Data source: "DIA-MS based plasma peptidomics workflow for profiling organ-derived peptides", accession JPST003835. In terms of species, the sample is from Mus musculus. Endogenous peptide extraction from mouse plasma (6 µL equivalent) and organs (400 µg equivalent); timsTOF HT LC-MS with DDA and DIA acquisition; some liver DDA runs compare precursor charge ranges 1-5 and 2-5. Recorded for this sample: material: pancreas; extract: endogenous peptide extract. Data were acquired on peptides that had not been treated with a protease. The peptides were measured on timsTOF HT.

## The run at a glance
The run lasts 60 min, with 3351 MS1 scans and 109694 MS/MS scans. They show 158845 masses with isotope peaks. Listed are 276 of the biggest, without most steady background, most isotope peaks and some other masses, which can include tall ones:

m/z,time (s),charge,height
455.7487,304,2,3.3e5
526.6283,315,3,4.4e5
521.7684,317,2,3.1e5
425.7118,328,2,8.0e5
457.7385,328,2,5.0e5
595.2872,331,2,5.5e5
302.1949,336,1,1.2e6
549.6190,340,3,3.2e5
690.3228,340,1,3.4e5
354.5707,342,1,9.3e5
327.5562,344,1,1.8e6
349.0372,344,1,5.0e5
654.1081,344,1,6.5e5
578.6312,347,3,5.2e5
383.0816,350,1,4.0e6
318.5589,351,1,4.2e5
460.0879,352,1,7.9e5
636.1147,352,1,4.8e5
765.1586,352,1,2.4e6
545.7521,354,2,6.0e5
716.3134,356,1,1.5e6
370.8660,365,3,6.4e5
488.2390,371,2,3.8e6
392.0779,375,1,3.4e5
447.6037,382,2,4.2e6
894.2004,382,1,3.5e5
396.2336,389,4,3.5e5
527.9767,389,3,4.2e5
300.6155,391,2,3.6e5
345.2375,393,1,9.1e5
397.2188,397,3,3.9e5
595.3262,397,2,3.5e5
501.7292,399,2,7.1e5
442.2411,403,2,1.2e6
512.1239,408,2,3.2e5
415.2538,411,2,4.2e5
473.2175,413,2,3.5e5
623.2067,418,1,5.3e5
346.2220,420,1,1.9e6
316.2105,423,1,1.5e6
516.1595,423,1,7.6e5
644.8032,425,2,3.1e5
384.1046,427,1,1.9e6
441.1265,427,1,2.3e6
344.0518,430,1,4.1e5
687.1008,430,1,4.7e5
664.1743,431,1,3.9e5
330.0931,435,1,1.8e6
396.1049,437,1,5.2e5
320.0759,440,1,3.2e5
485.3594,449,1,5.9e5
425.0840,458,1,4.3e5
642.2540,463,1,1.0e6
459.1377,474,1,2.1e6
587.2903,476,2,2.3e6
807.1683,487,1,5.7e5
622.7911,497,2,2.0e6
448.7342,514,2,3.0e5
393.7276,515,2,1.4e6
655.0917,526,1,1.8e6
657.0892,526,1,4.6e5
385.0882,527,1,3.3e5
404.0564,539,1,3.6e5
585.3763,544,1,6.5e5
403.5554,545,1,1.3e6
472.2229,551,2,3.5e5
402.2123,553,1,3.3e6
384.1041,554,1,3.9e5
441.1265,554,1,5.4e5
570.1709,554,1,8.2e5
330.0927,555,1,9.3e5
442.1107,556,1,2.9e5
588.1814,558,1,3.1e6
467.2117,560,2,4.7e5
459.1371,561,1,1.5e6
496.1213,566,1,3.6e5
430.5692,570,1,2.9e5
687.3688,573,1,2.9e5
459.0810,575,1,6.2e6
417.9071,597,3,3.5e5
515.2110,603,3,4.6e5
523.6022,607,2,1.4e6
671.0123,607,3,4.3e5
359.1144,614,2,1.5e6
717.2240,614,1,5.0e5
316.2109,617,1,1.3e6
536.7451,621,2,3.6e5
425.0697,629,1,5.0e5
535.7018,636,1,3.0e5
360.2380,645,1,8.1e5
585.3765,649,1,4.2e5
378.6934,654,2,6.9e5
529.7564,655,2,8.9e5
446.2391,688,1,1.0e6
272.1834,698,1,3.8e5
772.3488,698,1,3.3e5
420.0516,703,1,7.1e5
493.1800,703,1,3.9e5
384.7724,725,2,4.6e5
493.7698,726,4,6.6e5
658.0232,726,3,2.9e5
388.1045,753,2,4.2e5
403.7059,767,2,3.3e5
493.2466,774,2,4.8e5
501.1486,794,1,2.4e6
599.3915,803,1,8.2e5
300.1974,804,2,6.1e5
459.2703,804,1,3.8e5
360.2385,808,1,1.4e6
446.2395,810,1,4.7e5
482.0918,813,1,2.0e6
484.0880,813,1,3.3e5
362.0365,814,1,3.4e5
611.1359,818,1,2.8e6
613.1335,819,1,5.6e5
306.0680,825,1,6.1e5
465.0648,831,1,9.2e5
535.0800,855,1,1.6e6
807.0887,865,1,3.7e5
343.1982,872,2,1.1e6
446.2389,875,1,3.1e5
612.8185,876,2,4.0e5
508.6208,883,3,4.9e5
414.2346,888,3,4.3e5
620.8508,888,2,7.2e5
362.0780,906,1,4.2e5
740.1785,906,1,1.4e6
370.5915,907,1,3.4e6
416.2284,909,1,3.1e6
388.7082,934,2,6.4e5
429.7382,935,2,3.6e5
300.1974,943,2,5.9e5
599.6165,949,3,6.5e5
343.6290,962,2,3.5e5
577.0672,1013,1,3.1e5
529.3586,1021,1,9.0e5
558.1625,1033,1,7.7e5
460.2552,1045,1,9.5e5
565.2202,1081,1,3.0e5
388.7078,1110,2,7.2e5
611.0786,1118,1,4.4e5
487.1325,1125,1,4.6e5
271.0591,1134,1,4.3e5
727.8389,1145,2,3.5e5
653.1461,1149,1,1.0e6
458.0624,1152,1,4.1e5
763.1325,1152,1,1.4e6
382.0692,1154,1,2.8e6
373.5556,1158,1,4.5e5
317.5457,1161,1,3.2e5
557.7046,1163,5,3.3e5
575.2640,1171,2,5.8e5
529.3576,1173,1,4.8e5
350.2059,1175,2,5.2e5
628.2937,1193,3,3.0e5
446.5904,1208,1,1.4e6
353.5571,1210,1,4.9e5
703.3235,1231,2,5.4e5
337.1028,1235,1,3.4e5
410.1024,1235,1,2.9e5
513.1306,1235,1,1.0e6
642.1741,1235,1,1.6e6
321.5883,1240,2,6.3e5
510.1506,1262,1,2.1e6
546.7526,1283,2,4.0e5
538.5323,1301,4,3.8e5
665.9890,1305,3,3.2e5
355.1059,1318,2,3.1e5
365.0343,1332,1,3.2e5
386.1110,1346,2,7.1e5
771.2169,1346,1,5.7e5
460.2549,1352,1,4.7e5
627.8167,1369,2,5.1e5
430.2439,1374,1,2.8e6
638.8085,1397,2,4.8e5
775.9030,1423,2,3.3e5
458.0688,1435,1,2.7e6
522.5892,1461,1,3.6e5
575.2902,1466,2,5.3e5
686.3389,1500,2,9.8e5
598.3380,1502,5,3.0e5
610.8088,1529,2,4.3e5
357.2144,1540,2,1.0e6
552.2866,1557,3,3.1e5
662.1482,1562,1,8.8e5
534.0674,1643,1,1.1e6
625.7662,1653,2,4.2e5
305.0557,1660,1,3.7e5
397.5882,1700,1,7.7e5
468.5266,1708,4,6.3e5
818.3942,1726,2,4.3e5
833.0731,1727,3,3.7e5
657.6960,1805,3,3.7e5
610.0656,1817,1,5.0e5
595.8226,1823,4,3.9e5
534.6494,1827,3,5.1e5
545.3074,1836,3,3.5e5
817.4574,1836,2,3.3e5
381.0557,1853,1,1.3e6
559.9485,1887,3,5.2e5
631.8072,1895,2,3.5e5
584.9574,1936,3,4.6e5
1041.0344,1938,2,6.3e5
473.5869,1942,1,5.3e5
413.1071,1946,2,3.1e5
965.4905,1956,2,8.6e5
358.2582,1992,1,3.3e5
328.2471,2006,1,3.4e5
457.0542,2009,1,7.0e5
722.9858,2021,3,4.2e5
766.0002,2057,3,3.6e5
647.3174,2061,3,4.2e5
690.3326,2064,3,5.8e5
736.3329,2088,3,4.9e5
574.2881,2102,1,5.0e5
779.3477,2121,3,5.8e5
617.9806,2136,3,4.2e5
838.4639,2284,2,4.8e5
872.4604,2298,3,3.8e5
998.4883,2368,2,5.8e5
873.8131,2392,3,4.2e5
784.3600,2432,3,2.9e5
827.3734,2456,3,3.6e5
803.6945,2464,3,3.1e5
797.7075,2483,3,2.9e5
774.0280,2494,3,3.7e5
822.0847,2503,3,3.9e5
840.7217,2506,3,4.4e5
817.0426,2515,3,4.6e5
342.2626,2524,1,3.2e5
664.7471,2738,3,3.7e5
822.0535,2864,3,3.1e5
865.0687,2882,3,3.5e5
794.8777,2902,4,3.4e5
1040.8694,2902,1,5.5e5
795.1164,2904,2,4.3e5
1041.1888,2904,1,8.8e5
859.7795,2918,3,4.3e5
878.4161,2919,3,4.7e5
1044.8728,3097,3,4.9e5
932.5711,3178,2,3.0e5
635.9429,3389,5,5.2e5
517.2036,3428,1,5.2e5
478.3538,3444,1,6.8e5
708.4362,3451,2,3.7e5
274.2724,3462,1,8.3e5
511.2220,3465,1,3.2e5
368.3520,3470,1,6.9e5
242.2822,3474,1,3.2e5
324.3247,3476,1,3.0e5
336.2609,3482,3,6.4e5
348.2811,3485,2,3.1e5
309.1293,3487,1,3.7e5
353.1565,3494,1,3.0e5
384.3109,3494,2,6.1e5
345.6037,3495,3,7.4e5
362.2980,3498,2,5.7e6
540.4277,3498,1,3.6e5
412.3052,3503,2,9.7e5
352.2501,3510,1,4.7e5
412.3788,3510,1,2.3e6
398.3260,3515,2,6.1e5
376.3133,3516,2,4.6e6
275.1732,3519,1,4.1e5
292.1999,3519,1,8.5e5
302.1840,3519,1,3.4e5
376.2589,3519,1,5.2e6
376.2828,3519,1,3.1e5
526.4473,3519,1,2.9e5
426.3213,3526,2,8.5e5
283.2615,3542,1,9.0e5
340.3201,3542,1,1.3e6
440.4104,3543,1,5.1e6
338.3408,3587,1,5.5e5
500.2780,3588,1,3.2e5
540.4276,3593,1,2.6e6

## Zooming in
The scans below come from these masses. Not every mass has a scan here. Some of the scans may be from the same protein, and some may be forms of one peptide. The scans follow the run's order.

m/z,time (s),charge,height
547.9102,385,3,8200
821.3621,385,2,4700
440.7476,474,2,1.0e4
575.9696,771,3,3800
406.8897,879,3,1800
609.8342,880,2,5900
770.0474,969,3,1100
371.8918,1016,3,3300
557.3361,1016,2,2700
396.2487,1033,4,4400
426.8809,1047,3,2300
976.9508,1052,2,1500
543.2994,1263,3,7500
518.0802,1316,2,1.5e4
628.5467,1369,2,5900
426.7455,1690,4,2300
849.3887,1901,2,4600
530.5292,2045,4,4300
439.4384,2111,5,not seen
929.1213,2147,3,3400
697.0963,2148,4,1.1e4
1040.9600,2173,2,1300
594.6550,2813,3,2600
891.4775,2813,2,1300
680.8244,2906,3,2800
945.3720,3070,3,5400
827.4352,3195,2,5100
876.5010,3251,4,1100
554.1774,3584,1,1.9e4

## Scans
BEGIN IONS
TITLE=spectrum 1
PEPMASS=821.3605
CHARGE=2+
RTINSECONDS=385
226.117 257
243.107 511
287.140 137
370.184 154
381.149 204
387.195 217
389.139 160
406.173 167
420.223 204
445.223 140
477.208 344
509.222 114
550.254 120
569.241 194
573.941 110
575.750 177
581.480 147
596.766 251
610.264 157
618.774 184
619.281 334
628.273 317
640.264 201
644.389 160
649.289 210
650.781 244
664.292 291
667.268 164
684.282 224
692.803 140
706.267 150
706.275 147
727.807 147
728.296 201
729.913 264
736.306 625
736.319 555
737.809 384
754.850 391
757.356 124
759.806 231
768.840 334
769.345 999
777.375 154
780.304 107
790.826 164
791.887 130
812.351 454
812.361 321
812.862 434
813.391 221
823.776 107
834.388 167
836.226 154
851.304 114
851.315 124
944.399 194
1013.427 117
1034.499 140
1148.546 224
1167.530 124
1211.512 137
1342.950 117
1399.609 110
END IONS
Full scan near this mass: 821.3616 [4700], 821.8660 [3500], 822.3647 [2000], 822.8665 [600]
Annotated peaks: 736.306 is y13++ | 243.107 is y2 | 812.351 is precursor-H2O++ | 812.862 is precursor-NH3++ | 477.208 is y4 | 768.840 is b14++ | 628.273 is y11++ | 664.292 is b6 | 684.282 is y12-NH3++ | 387.195 is b4 | 618.774 is b12++ | 406.173 is y3 | 610.264 is b12-NH3++ | 706.275 is y6 | 727.807 is y13-NH3++ | 692.803 is y12++ | 550.254 is b5 | 1399.609 is b13
Peptide call: AVSEYNKGSNDAYHS, probability 99%
Protein: Cystatin-C (Cst3, P21460)

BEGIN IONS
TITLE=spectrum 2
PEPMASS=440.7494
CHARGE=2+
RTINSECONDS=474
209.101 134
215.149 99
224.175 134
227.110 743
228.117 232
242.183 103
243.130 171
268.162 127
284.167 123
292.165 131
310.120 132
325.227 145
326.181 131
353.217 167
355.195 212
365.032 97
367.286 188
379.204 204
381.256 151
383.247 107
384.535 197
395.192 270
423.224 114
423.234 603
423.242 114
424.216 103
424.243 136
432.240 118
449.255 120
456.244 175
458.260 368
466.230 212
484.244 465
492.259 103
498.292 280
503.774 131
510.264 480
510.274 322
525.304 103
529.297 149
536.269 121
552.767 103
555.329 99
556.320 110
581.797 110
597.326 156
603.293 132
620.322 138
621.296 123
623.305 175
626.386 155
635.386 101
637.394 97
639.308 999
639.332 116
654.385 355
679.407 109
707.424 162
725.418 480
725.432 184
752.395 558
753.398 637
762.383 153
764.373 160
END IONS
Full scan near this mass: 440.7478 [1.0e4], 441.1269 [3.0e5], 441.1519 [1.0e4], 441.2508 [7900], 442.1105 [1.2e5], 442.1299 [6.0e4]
Annotated peaks: 639.308 is y6 | 227.110 is y2 | 423.234 is y4 | 752.395 is y7 | 510.264 is y5 | 725.418 is b7 | 458.260 is b4 | 654.385 is b6 | 355.195 is internal SPVA | 353.217 is b3-H2O | 626.386 is a6 | 209.101 is y2-H2O | 224.175 is b2-H2O | 326.181 is y3 | 621.296 is y6-H2O | 242.183 is b2 | 492.259 is y5-H2O
Peptide call: KLESPVAH, probability 99%
Protein: E3 ubiquitin-protein ligase synoviolin (Syvn1, Q9DBY1)

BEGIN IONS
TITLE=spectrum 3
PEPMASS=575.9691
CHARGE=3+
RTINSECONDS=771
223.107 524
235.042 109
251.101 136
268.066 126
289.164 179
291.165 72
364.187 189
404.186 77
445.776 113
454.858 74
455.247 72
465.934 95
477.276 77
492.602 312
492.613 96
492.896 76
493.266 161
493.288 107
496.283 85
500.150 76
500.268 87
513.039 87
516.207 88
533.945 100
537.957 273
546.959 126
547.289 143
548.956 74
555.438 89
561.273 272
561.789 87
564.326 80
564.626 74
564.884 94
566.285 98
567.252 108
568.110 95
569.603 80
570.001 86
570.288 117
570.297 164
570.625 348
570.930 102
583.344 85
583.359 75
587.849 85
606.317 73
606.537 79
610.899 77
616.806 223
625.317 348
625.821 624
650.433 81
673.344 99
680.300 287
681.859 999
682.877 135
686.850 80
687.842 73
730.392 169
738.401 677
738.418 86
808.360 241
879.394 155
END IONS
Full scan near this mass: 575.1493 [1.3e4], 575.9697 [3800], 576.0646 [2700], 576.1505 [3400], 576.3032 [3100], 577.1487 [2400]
Annotated peaks: 681.859 is y11++ | 738.401 is y12++ | 223.107 is a2 | 625.317 is y10++ | 492.602 is y12+++ | 680.300 is y5 | 561.273 is y9++ | 808.360 is y6 | 616.806 is y10-NH3++ | 364.187 is b3 | 289.164 is y2 | 570.297 is precursor-NH3+++ | 879.394 is y7 | 547.289 is y13+++ 13C | 251.101 is b2 | 546.959 is y13+++ | 673.344 is y11-NH3++ | 516.207 is y4-NH3 | 404.186 is y3 | 477.276 is b4
Peptide call: SYLLKNKAQFEDRN, probability 99%
Protein: Protein dpy-30 homolog (Dpy30, Q99LT0)

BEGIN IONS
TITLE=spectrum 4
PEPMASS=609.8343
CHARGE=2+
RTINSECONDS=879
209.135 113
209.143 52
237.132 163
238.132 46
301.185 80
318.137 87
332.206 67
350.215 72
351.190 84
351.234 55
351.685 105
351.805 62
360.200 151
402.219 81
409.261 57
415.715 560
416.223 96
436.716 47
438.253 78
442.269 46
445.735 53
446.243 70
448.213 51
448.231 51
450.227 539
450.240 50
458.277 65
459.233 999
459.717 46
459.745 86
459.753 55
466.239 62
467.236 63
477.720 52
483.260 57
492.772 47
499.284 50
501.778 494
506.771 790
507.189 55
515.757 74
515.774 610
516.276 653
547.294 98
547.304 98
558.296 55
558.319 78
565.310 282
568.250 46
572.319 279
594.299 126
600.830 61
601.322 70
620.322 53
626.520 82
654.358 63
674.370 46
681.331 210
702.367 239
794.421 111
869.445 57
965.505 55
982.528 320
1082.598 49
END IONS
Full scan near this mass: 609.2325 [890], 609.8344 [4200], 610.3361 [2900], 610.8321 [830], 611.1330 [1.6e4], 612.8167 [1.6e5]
Annotated peaks: 459.233 is b8++ | 506.771 is b9-H2O++ | 516.276 is b9++ 13C | 515.774 is b9++ | 415.715 is b7++ | 450.227 is b8-H2O++ | 982.528 is y9 | 565.310 is b5 | 572.319 is b10++ | 702.367 is b6 | 237.132 is b2 | 351.685 is b6++ | 547.294 is b5-H2O | 350.215 is b3 | 601.322 is precursor-NH3++ | 332.206 is b3-H2O | 654.358 is y6 | 466.239 is internal ISQH | 600.830 is precursor-H2O++ | 483.260 is y9-NH3++ | 869.445 is y8 | 965.505 is y9-NH3 | 209.143 is a2 | 499.284 is y5-H2O | 442.269 is internal QSLL | 674.370 is a6
Peptide call: HVISQHQSLLG, probability 99%
Protein: ATP synthase F(1) complex subunit alpha, mitochondrial (Atp5f1a, Q03265)

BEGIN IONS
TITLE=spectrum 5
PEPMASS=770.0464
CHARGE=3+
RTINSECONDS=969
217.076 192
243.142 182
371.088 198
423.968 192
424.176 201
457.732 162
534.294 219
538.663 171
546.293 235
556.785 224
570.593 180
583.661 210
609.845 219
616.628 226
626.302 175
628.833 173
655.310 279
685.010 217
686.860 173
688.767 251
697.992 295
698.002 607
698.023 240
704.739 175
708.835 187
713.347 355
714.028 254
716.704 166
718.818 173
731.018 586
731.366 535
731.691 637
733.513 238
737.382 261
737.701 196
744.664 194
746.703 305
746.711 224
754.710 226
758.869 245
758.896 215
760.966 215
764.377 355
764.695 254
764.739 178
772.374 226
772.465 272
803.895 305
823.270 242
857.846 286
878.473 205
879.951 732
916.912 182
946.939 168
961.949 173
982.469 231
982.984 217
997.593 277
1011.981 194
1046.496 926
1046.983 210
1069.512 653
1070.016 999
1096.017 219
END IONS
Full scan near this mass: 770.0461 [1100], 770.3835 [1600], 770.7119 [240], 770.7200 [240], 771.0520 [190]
Annotated peaks: 1070.016 is y19++ 13C | 1046.496 is b19++ | 879.951 is y16++ | 1069.512 is y19++ | 713.347 is y19+++ | 764.377 is precursor-NH3+++ | 772.465 is y7 | 758.869 is y14++ | 982.469 is b18++ | 1096.017 is b20++ | 916.912 is b17-H2O++ | 686.860 is y12++
Peptide call: AVSEYNKGSNDAYHSRAIQVV, probability 90%
Protein: Cystatin-C (Cst3, P21460)

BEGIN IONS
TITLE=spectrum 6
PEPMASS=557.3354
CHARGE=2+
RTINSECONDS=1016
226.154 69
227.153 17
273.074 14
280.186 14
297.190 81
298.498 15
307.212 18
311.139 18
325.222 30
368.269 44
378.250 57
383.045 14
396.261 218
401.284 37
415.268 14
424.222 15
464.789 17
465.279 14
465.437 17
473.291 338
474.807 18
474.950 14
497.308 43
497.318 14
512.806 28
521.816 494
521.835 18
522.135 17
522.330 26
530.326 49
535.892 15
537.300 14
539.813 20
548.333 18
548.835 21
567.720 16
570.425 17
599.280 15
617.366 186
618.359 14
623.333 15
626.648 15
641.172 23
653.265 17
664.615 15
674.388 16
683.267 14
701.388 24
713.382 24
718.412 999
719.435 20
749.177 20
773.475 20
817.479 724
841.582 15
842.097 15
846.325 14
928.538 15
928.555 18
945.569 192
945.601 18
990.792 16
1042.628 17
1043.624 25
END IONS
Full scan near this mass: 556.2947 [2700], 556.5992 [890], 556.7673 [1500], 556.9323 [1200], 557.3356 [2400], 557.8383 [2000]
Annotated peaks: 718.412 is y6 | 817.479 is y7 | 521.816 is y9++ | 473.291 is y8++ | 396.261 is b4 | 945.569 is y8 | 617.366 is y5 | 297.190 is b3 | 226.154 is internal PK | 378.250 is b4-H2O | 530.326 is y4 | 497.308 is b5 | 401.284 is y3 | 325.222 is internal PKV | 512.806 is y9-H2O++ | 701.388 is y6-NH3 | 713.382 is b7 | 548.835 is precursor-H2O++ 13C | 548.333 is precursor-H2O++ | 1042.628 is y9 | 928.538 is y8-NH3
Peptide call: APKVTSELLR, probability 99%
Protein: Xaa-Pro aminopeptidase 1 (Xpnpep1, Q6P1B1)

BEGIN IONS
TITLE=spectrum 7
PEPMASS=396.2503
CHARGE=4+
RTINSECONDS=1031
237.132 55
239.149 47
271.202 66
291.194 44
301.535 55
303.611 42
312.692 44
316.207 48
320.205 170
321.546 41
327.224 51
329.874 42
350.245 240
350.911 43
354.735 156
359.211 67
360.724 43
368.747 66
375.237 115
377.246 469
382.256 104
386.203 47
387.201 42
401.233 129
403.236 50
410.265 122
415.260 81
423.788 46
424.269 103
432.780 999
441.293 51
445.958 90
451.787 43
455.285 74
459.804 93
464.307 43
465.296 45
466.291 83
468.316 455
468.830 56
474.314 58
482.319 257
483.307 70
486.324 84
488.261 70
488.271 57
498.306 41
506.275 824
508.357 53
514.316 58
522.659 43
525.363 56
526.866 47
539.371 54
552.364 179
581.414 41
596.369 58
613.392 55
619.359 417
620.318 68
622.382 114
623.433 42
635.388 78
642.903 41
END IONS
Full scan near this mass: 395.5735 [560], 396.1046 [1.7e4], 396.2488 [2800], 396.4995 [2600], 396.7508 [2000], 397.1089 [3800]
Annotated peaks: 432.780 is b8++ | 506.275 is y4 | 619.359 is y5 | 482.319 is b9++ | 320.205 is b6++ | 401.233 is internal LMR | 375.237 is y3 | 622.382 is b6-NH3 | 382.256 is internal RPK | 424.269 is b8-NH3++ | 635.388 is y11++ | 455.285 is b12+++ | 483.307 is b5 | 488.261 is y4-H2O | 514.316 is internal LMRL | 465.296 is b5-H2O
Peptide call: GVRAVRPKVLMRLS, probability 99%
Protein: Large ribosomal subunit protein eL34 (Rpl34, Q9D1R9)

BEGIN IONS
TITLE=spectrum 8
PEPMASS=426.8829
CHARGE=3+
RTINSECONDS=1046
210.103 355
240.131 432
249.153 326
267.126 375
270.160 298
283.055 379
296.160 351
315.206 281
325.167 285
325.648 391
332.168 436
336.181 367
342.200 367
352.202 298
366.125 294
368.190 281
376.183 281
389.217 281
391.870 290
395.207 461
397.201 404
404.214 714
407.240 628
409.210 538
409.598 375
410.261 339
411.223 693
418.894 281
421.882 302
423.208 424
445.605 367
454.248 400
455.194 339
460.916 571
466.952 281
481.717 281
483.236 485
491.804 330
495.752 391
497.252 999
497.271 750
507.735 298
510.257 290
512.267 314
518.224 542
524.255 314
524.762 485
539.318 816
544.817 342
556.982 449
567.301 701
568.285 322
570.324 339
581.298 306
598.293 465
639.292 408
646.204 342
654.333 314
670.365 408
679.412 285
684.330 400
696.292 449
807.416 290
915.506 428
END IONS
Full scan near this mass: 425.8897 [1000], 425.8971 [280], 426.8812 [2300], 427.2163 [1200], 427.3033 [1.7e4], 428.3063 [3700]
Annotated peaks: 497.252 is y7++ | 539.318 is y4 | 404.214 is y6++ | 411.223 is y3 | 395.207 is y6-H2O++ | 670.365 is y5 | 270.160 is y4++ | 807.416 is y6
Peptide call: DGLWHMKTYK, probability 99%
Protein: Malignant T-cell-amplified sequence 1 (Mcts1, Q9DB27) (or a close relative)

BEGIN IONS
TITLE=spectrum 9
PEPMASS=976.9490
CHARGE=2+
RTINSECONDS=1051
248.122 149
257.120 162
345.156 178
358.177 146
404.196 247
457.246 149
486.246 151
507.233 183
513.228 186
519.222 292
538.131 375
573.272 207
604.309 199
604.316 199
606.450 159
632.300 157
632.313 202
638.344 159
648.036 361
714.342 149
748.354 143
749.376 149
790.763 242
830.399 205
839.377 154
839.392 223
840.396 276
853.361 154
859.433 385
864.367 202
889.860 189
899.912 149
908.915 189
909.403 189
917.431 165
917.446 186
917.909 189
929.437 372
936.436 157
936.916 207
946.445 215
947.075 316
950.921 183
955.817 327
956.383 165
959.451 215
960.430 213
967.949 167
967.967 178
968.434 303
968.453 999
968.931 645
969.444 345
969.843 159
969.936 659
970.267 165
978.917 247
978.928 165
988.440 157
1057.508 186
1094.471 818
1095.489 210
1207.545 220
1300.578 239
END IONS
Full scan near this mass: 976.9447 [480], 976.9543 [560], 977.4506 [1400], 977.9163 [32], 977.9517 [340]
Annotated peaks: 1094.471 is y10 | 968.931 is precursor-NH3++ 13C | 859.433 is b7 | 929.437 is b8-NH3 | 968.434 is precursor-NH3++ | 519.222 is b4 | 404.196 is b3 | 839.392 is y15++ | 1207.545 is y11 | 946.445 is b8 | 604.309 is a5 | 908.915 is b16-NH3++ | 1057.508 is b9-H2O | 967.949 is precursor-H2O++ | 917.431 is b16++ | 632.300 is b5 | 248.122 is y2
Peptide call: FQQDLNISEESRSGNQT, probability 99%
Protein: DENN domain-containing protein 1B (Dennd1b, Q3U1T9)

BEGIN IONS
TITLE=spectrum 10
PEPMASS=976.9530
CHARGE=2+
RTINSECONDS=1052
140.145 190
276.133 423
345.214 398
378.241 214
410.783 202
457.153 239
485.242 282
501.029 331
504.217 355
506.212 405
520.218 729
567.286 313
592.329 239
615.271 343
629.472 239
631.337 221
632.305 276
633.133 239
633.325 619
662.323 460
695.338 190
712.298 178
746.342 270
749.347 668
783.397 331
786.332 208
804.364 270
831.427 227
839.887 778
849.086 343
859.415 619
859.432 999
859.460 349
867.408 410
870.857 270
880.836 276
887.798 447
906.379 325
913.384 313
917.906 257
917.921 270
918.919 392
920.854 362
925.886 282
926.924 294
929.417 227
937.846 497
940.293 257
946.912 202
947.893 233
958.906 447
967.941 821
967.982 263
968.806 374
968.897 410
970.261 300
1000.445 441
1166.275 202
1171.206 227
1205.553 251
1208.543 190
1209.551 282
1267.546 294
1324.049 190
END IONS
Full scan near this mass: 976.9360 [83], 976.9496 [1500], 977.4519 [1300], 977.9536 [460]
Annotated peaks: 859.432 is b7 | 967.941 is precursor-H2O++ | 749.347 is y7 | 662.323 is y6 | 276.133 is b2 | 506.212 is y5 | 504.217 is y9++ | 615.271 is b5-NH3 | 632.305 is b5 | 746.342 is b6 | 831.427 is a7 | 929.417 is b8-NH3
Peptide call: FQQDLNISEESRSGNQT, probability 99%
Protein: DENN domain-containing protein 1B (Dennd1b, Q3U1T9)

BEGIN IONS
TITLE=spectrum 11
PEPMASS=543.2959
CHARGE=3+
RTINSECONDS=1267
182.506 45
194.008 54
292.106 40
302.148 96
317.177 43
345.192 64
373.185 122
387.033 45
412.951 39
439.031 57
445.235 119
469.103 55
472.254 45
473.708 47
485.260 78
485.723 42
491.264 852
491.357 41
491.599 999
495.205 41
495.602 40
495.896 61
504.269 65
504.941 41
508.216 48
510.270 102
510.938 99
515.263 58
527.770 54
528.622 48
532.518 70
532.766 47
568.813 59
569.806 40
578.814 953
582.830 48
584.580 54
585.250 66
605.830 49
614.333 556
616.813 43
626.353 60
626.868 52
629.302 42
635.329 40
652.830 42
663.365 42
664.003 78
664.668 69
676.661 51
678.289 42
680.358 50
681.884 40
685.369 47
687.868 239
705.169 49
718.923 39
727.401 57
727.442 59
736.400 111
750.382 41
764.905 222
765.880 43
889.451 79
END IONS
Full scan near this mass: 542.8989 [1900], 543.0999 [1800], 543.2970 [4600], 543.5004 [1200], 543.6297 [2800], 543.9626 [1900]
Annotated peaks: 491.599 is y14+++ 13C | 578.814 is y11++ | 491.264 is y14+++ | 614.333 is y12++ | 687.868 is y13++ | 764.905 is y15++ | 373.185 is internal GPFA | 445.235 is y8++ | 736.400 is y14++ | 510.270 is y15+++ | 302.148 is internal GPF | 889.451 is y8 | 626.353 is internal PGITEK | 472.254 is b5 | 569.806 is y11-H2O++
Peptide call: VGPFAPGITEKTPEGK, probability 90%
Protein: Perilipin-3 (Plin3, Q9DBG5)

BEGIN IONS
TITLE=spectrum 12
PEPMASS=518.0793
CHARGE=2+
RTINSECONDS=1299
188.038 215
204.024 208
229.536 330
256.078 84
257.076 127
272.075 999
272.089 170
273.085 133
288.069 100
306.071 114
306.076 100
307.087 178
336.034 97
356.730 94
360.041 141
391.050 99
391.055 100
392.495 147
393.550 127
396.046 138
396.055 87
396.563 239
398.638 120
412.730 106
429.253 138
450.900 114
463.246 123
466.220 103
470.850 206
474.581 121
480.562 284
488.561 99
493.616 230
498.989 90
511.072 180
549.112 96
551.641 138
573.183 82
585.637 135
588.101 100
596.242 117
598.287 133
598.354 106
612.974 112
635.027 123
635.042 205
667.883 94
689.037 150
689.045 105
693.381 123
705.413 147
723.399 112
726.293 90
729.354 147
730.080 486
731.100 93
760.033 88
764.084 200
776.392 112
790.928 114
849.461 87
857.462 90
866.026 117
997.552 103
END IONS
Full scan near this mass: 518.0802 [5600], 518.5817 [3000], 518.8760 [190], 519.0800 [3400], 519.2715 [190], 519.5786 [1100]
Annotated peaks: no assignments
Peptide call: no peptide assigned

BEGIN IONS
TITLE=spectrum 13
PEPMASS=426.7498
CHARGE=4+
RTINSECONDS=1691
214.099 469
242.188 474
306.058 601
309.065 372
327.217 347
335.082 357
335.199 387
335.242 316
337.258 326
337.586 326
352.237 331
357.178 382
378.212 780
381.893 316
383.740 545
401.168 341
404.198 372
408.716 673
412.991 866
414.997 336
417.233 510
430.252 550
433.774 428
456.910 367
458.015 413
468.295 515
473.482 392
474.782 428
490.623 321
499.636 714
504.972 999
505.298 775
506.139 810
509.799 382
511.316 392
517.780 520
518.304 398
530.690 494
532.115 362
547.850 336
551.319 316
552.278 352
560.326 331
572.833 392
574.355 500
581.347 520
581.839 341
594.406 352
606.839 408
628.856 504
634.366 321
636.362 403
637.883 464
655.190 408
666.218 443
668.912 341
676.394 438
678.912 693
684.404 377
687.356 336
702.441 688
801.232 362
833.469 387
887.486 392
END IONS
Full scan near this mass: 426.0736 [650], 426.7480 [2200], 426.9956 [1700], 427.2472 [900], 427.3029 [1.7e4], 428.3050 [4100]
Annotated peaks: 408.716 is y7-NH3++ | 581.347 is y10++ | 468.295 is y12+++ | 417.233 is y7++ | 242.188 is y2-H2O | 637.883 is y11++ | 572.833 is y10-NH3++ | 833.469 is y7 | 684.404 is y6-H2O
Peptide call: [Acetyl]-MQKIKSLMTRQGLK, probability 55%
Protein: Syndetin (Vps50, Q8CI71), if the peptide is right

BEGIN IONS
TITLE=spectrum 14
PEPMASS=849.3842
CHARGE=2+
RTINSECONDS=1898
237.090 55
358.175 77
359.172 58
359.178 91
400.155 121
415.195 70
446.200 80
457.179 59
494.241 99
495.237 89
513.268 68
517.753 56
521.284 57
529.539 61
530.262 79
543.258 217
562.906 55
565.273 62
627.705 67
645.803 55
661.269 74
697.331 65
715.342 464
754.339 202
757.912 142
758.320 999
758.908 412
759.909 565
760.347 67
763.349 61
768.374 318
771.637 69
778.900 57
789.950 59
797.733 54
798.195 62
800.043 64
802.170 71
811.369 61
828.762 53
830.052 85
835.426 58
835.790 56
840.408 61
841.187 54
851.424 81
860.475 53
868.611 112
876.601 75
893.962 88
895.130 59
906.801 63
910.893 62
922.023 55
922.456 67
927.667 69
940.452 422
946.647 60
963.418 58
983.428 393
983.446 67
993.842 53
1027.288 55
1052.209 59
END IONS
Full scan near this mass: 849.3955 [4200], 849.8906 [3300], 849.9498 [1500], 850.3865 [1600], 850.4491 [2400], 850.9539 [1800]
Annotated peaks: 758.320 is y7 | 715.342 is b7 | 940.452 is b9 | 983.428 is y9 | 543.258 is internal PPYGQ | 400.155 is y3 | 530.262 is b5 | 358.175 is internal PPY | 661.269 is y6 | 415.195 is internal PPYG | 697.331 is b7-H2O | 457.179 is y4 | 359.172 is internal PGFG | 237.090 is y2
Peptide call: TAPPYGQPQPGFGYSM, probability 90%
Protein: Clathrin heavy chain 1 (Cltc, Q68FD5)

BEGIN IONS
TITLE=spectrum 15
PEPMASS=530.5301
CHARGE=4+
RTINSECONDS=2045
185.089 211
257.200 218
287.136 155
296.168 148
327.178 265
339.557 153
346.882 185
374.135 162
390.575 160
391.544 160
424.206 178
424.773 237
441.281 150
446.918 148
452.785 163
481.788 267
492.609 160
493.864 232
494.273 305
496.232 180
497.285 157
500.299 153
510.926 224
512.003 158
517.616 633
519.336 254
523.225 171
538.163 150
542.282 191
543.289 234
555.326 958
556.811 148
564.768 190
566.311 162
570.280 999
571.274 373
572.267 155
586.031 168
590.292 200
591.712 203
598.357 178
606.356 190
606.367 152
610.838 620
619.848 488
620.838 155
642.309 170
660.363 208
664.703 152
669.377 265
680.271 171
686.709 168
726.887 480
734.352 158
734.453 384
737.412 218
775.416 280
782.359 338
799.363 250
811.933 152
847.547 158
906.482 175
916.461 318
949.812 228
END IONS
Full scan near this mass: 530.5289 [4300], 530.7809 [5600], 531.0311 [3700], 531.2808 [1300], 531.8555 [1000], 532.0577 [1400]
Annotated peaks: 570.280 is b4 | 555.326 is y9++ | 610.838 is y10-H2O++ | 619.848 is y10++ | 726.887 is y12++ | 734.453 is y6 | 782.359 is b6 | 775.416 is y13++ | 481.788 is y8++ | 669.377 is y11++ | 519.336 is y4 | 660.363 is y11-H2O++ | 542.282 is a4 | 606.356 is y5 | 523.225 is internal YFPD | 566.311 is y14+++ | 847.547 is y7
Peptide call: KMYFPDVEFDIKSPKFK, probability 99%
Protein: AHNAK nucleoprotein (Ahnak, E9Q616)

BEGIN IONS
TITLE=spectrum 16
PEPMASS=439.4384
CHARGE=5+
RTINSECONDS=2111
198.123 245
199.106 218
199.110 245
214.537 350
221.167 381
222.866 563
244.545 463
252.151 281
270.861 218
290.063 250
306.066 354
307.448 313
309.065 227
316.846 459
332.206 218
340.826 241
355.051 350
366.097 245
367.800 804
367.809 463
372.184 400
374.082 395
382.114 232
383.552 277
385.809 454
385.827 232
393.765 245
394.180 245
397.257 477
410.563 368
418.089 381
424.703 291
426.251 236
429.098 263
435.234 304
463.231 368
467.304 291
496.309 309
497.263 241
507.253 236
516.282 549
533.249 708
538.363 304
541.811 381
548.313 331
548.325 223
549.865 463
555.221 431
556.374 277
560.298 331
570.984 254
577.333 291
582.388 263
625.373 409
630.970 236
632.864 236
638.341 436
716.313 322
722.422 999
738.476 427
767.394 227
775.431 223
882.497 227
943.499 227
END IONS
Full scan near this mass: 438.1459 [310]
Annotated peaks: 722.422 is y6 | 397.257 is y3 | 625.373 is y5 | 716.313 is b6
Peptide call: MPEMNIKAPKISMPDLHLK, probability 60%
Protein: AHNAK nucleoprotein (Ahnak, E9Q616), if the peptide is right

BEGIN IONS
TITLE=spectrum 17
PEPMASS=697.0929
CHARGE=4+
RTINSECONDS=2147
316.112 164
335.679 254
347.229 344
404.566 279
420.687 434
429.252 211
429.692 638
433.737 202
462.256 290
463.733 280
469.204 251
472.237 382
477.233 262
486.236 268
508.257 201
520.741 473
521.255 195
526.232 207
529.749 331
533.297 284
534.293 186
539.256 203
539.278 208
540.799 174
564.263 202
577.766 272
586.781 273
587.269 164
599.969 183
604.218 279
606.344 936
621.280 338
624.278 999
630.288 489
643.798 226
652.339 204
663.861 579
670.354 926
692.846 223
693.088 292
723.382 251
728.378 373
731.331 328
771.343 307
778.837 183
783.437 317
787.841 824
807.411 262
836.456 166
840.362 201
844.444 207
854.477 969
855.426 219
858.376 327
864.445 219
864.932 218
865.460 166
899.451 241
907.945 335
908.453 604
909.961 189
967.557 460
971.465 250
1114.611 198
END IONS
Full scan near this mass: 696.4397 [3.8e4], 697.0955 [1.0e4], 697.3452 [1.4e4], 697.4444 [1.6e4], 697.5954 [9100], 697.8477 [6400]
Annotated peaks: 429.692 is y7++ | 908.453 is b16++ 13C | 520.741 is y9-H2O++ | 420.687 is y7-H2O++ | 472.237 is b4 | 907.945 is b16++ | 529.749 is y9++ | 731.331 is b6 | 858.376 is y7 | 771.343 is y6 | 486.236 is y8++ | 477.233 is y8-H2O++ | 971.465 is y8 | 899.451 is b16-NH3++ | 692.846 is precursor-NH3++++ | 855.426 is b15-H2O++ | 864.445 is b15++ | 840.362 is y7-H2O
Peptide call: RAM[Oxidation]PRCKIKNCGQPQSLSNGDFRY, probability 90%
Protein: Complement C1r-A subcomponent (C1ra, Q8CG16) (or a close relative)

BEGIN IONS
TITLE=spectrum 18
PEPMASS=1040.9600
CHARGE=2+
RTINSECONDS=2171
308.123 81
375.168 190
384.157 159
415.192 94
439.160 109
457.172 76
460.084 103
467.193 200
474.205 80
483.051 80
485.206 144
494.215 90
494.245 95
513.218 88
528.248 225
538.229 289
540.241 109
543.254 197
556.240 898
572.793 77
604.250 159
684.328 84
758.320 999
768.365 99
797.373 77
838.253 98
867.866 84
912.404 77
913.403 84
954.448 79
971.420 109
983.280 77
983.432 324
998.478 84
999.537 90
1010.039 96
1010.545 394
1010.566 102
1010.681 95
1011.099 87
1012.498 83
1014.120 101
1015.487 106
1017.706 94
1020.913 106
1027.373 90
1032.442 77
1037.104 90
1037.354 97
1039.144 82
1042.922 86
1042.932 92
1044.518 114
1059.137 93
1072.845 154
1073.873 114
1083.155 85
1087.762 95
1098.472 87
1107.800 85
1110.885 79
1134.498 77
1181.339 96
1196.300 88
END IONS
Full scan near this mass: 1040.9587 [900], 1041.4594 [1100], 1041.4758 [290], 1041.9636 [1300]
Compared with scan 14, this peptide measures about 383.15 Da heavier. Recurring here: scan 14's y4, y7 and y9. Moved by the same mass: scan 14's b5 to 913.403 (b8 here).
Annotated peaks: 758.320 is y7 | 556.240 is b5 | 983.432 is y9 | 538.229 is b5-H2O | 528.248 is a5 | 467.193 is b4-H2O | 543.254 is internal PPYGQ | 384.157 is b3 | 604.250 is y5 | 485.206 is b4 | 439.160 is y4-H2O | 913.403 is b8 | 308.123 is internal GYS | 1032.442 is precursor-NH3++ | 457.172 is y4
Peptide call: YGYTAPPYGQPQPGFGYSM, probability 90%
Protein: Clathrin heavy chain 1 (Cltc, Q68FD5)

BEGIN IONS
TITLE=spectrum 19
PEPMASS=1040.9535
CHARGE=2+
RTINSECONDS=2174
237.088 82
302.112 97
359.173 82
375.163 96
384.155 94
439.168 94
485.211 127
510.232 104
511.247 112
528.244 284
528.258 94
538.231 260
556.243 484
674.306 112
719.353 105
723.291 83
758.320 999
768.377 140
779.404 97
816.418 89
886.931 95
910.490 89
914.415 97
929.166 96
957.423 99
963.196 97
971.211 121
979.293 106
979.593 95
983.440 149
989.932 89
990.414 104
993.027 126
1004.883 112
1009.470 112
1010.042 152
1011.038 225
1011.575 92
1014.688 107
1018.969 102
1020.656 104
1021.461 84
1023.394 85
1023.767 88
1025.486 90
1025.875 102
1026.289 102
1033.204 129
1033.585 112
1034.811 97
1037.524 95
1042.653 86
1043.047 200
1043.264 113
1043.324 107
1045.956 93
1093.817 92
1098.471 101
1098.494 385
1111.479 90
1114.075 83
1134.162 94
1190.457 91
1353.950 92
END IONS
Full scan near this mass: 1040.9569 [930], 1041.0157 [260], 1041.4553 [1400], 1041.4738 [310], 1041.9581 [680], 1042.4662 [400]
Same precursor as scan 18 and at about the same time. The peaks in common include that scan's b3, b4, b5, y7 and y9.
Annotated peaks: 758.320 is y7 | 556.243 is b5 | 1098.494 is b10 | 528.244 is a5 | 538.231 is b5-H2O | 983.440 is y9 | 485.211 is b4 | 384.155 is b3 | 439.168 is y4-H2O | 1111.479 is y10 | 237.088 is y2 | 359.173 is internal PGFG
Peptide call: YGYTAPPYGQPQPGFGYSM, probability 90%
Protein: Clathrin heavy chain 1 (Cltc, Q68FD5)

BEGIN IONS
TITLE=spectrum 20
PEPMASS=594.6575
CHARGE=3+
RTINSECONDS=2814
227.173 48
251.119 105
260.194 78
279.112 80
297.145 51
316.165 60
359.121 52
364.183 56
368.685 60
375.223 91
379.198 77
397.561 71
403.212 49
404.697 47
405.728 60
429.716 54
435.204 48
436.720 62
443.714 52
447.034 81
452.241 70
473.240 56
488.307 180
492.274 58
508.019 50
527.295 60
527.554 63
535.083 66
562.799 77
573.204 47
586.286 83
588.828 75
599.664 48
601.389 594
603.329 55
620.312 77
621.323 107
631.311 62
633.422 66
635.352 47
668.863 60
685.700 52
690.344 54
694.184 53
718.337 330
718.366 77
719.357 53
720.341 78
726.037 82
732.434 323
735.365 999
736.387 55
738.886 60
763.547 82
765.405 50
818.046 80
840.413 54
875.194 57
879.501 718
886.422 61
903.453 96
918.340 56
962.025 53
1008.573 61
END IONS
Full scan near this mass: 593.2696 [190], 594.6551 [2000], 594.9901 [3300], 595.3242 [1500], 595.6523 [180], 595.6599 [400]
Annotated peaks: 735.365 is b6 | 879.501 is y7 | 601.389 is y5 | 718.337 is b6-NH3 | 732.434 is y6 | 488.307 is y4 | 621.323 is b5 | 903.453 is b8 | 375.223 is y3 | 260.194 is y2 | 379.198 is b3 | 886.422 is b8-NH3 | 316.165 is internal PAF | 492.274 is b4 | 364.183 is internal SYL | 473.240 is internal MLLD | 443.714 is b8-NH3++ | 227.173 is internal LL
Peptide call: KSYLENPAFMLLDLK, probability 99%
Protein: Lipoamide acyltransferase component of branched-chain alpha-keto acid dehydrogenase complex, mitochondrial (Dbt, P53395)

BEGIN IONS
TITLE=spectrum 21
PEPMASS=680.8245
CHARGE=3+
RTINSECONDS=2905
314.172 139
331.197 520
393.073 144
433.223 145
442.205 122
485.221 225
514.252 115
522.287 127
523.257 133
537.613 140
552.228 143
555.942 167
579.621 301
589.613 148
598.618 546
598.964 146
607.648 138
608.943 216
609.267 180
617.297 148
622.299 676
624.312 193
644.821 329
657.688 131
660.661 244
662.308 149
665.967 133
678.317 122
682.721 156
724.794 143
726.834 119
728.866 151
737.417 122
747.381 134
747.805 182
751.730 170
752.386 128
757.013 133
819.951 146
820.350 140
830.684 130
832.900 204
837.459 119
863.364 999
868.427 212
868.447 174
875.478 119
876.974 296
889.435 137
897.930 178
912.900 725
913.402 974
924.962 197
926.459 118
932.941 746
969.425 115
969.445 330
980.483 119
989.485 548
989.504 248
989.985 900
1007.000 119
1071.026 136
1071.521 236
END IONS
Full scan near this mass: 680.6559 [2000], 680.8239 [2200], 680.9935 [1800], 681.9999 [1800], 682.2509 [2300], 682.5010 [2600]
Annotated peaks: no assignments
Peptide call: no peptide assigned

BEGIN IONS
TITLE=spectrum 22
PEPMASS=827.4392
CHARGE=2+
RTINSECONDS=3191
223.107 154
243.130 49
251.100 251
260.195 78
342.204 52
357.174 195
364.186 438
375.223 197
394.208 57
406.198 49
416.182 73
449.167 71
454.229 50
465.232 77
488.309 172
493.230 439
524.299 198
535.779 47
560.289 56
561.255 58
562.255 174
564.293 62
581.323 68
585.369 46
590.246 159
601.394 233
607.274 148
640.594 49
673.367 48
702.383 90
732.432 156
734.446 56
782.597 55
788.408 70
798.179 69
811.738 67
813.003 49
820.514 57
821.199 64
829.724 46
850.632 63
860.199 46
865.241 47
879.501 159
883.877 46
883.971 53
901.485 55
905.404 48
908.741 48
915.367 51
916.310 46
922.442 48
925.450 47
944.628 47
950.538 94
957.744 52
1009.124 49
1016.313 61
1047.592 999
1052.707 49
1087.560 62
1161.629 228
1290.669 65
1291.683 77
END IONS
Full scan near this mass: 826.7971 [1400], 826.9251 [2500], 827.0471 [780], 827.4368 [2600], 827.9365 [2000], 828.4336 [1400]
Compared with scan 20, this peptide measures about 128.09 Da lighter. Recurring here: that scan's y2, y3, y4, y5, y6 and y7. Moved by the same mass: scan 20's b4 to 364.186 (b3 here), b5 to 493.230 (b4 here), b6 to 607.274 (b5 here).
Annotated peaks: 1047.592 is y9 | 493.230 is b4 | 364.186 is b3 | 251.100 is b2 | 601.394 is y5 | 1161.629 is y10 | 524.299 is y9++ | 375.223 is y3 | 357.174 is internal LEN | 488.309 is y4 | 590.246 is b5-NH3 | 879.501 is y7 | 732.432 is y6 | 223.107 is a2 | 607.274 is b5 | 950.538 is y8 | 702.383 is y12++ | 260.195 is y2 | 1291.683 is y11 13C | 465.232 is a4 | 581.323 is y10++ | 1290.669 is y11 | 560.289 is internal PAFML | 342.204 is internal LLD | 454.229 is internal LENP | 406.198 is internal YLE | 905.404 is b8-NH3 | 922.442 is b8
Peptide call: SYLENPAFMLLDLK, probability 90%
Protein: Lipoamide acyltransferase component of branched-chain alpha-keto acid dehydrogenase complex, mitochondrial (Dbt, P53395)

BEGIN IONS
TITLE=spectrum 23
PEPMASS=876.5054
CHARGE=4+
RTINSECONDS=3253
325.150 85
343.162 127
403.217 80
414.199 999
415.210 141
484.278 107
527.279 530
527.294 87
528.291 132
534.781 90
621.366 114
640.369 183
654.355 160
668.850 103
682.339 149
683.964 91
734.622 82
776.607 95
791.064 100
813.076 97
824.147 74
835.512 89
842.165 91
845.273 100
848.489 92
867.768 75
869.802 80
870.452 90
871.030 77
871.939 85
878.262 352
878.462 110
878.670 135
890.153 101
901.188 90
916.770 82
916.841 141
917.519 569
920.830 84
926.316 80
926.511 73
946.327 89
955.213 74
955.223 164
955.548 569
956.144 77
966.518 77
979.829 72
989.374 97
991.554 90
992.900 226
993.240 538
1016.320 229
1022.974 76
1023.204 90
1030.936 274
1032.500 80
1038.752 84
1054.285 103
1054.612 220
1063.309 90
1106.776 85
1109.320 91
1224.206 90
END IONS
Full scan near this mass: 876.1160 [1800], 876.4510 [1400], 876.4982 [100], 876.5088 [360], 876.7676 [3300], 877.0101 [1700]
Annotated peaks: no assignments
Peptide call: no reliable match

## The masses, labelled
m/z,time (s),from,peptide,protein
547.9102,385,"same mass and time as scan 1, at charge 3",AVSEYNKGSNDAYHS,Cst3
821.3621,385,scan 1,AVSEYNKGSNDAYHS,Cst3
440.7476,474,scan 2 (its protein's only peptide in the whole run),KLESPVAH,Syvn1 (rests on one peptide)
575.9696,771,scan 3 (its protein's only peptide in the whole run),SYLLKNKAQFEDRN,Dpy30 (rests on one peptide)
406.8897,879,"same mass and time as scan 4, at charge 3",HVISQHQSLLG,Atp5f1a
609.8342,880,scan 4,HVISQHQSLLG,Atp5f1a
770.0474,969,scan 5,AVSEYNKGSNDAYHSRAIQVV,Cst3
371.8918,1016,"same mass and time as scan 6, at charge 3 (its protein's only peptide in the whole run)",APKVTSELLR,Xpnpep1 (rests on one peptide)
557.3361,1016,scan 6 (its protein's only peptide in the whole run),APKVTSELLR,Xpnpep1 (rests on one peptide)
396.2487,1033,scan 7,GVRAVRPKVLMRLS,Rpl34
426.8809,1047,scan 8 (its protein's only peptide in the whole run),DGLWHMKTYK,Mcts1 (or a close relative) (rests on one peptide)
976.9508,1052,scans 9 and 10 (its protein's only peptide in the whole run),FQQDLNISEESRSGNQT,Dennd1b (rests on one peptide)
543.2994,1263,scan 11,VGPFAPGITEKTPEGK,Plin3
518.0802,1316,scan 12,not assigned,-
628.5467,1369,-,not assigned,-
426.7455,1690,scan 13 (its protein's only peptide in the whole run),[Acetyl]-MQKIKSLMTRQGLK (uncertain),"Vps50, if the peptide is right (rests on one peptide)"
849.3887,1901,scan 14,TAPPYGQPQPGFGYSM,Cltc
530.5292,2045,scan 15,KMYFPDVEFDIKSPKFK,Ahnak
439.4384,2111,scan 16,MPEMNIKAPKISMPDLHLK (uncertain),"Ahnak, if the peptide is right"
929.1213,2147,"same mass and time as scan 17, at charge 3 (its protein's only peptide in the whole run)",RAM[Oxidation]PRCKIKNCGQPQSLSNGDFRY,C1ra (or a close relative) (rests on one peptide)
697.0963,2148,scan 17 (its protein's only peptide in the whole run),RAM[Oxidation]PRCKIKNCGQPQSLSNGDFRY,C1ra (or a close relative) (rests on one peptide)
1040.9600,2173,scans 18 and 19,YGYTAPPYGQPQPGFGYSM,Cltc
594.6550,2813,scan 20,KSYLENPAFMLLDLK,Dbt
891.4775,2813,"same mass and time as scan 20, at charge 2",KSYLENPAFMLLDLK,Dbt
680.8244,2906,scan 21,not assigned,-
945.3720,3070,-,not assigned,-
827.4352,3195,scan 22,SYLENPAFMLLDLK,Dbt
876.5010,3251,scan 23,not assigned,-
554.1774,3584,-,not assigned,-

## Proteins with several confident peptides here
- Scans 1 and 5: 2 peptides of Cystatin-C (Cst3, P21460). These scans cover residues 50-70 of its 140 residues.
- Scans 14, 18 and 19: 2 peptides of Clathrin heavy chain 1 (Cltc, Q68FD5). These scans cover residues 1657-1675 of its 1675 residues.
- Scans 20 and 22: 2 peptides of Lipoamide acyltransferase component of branched-chain alpha-keto acid dehydrogenase complex, mitochondrial (Dbt, P53395). These scans cover residues 468-482 of its 482 residues.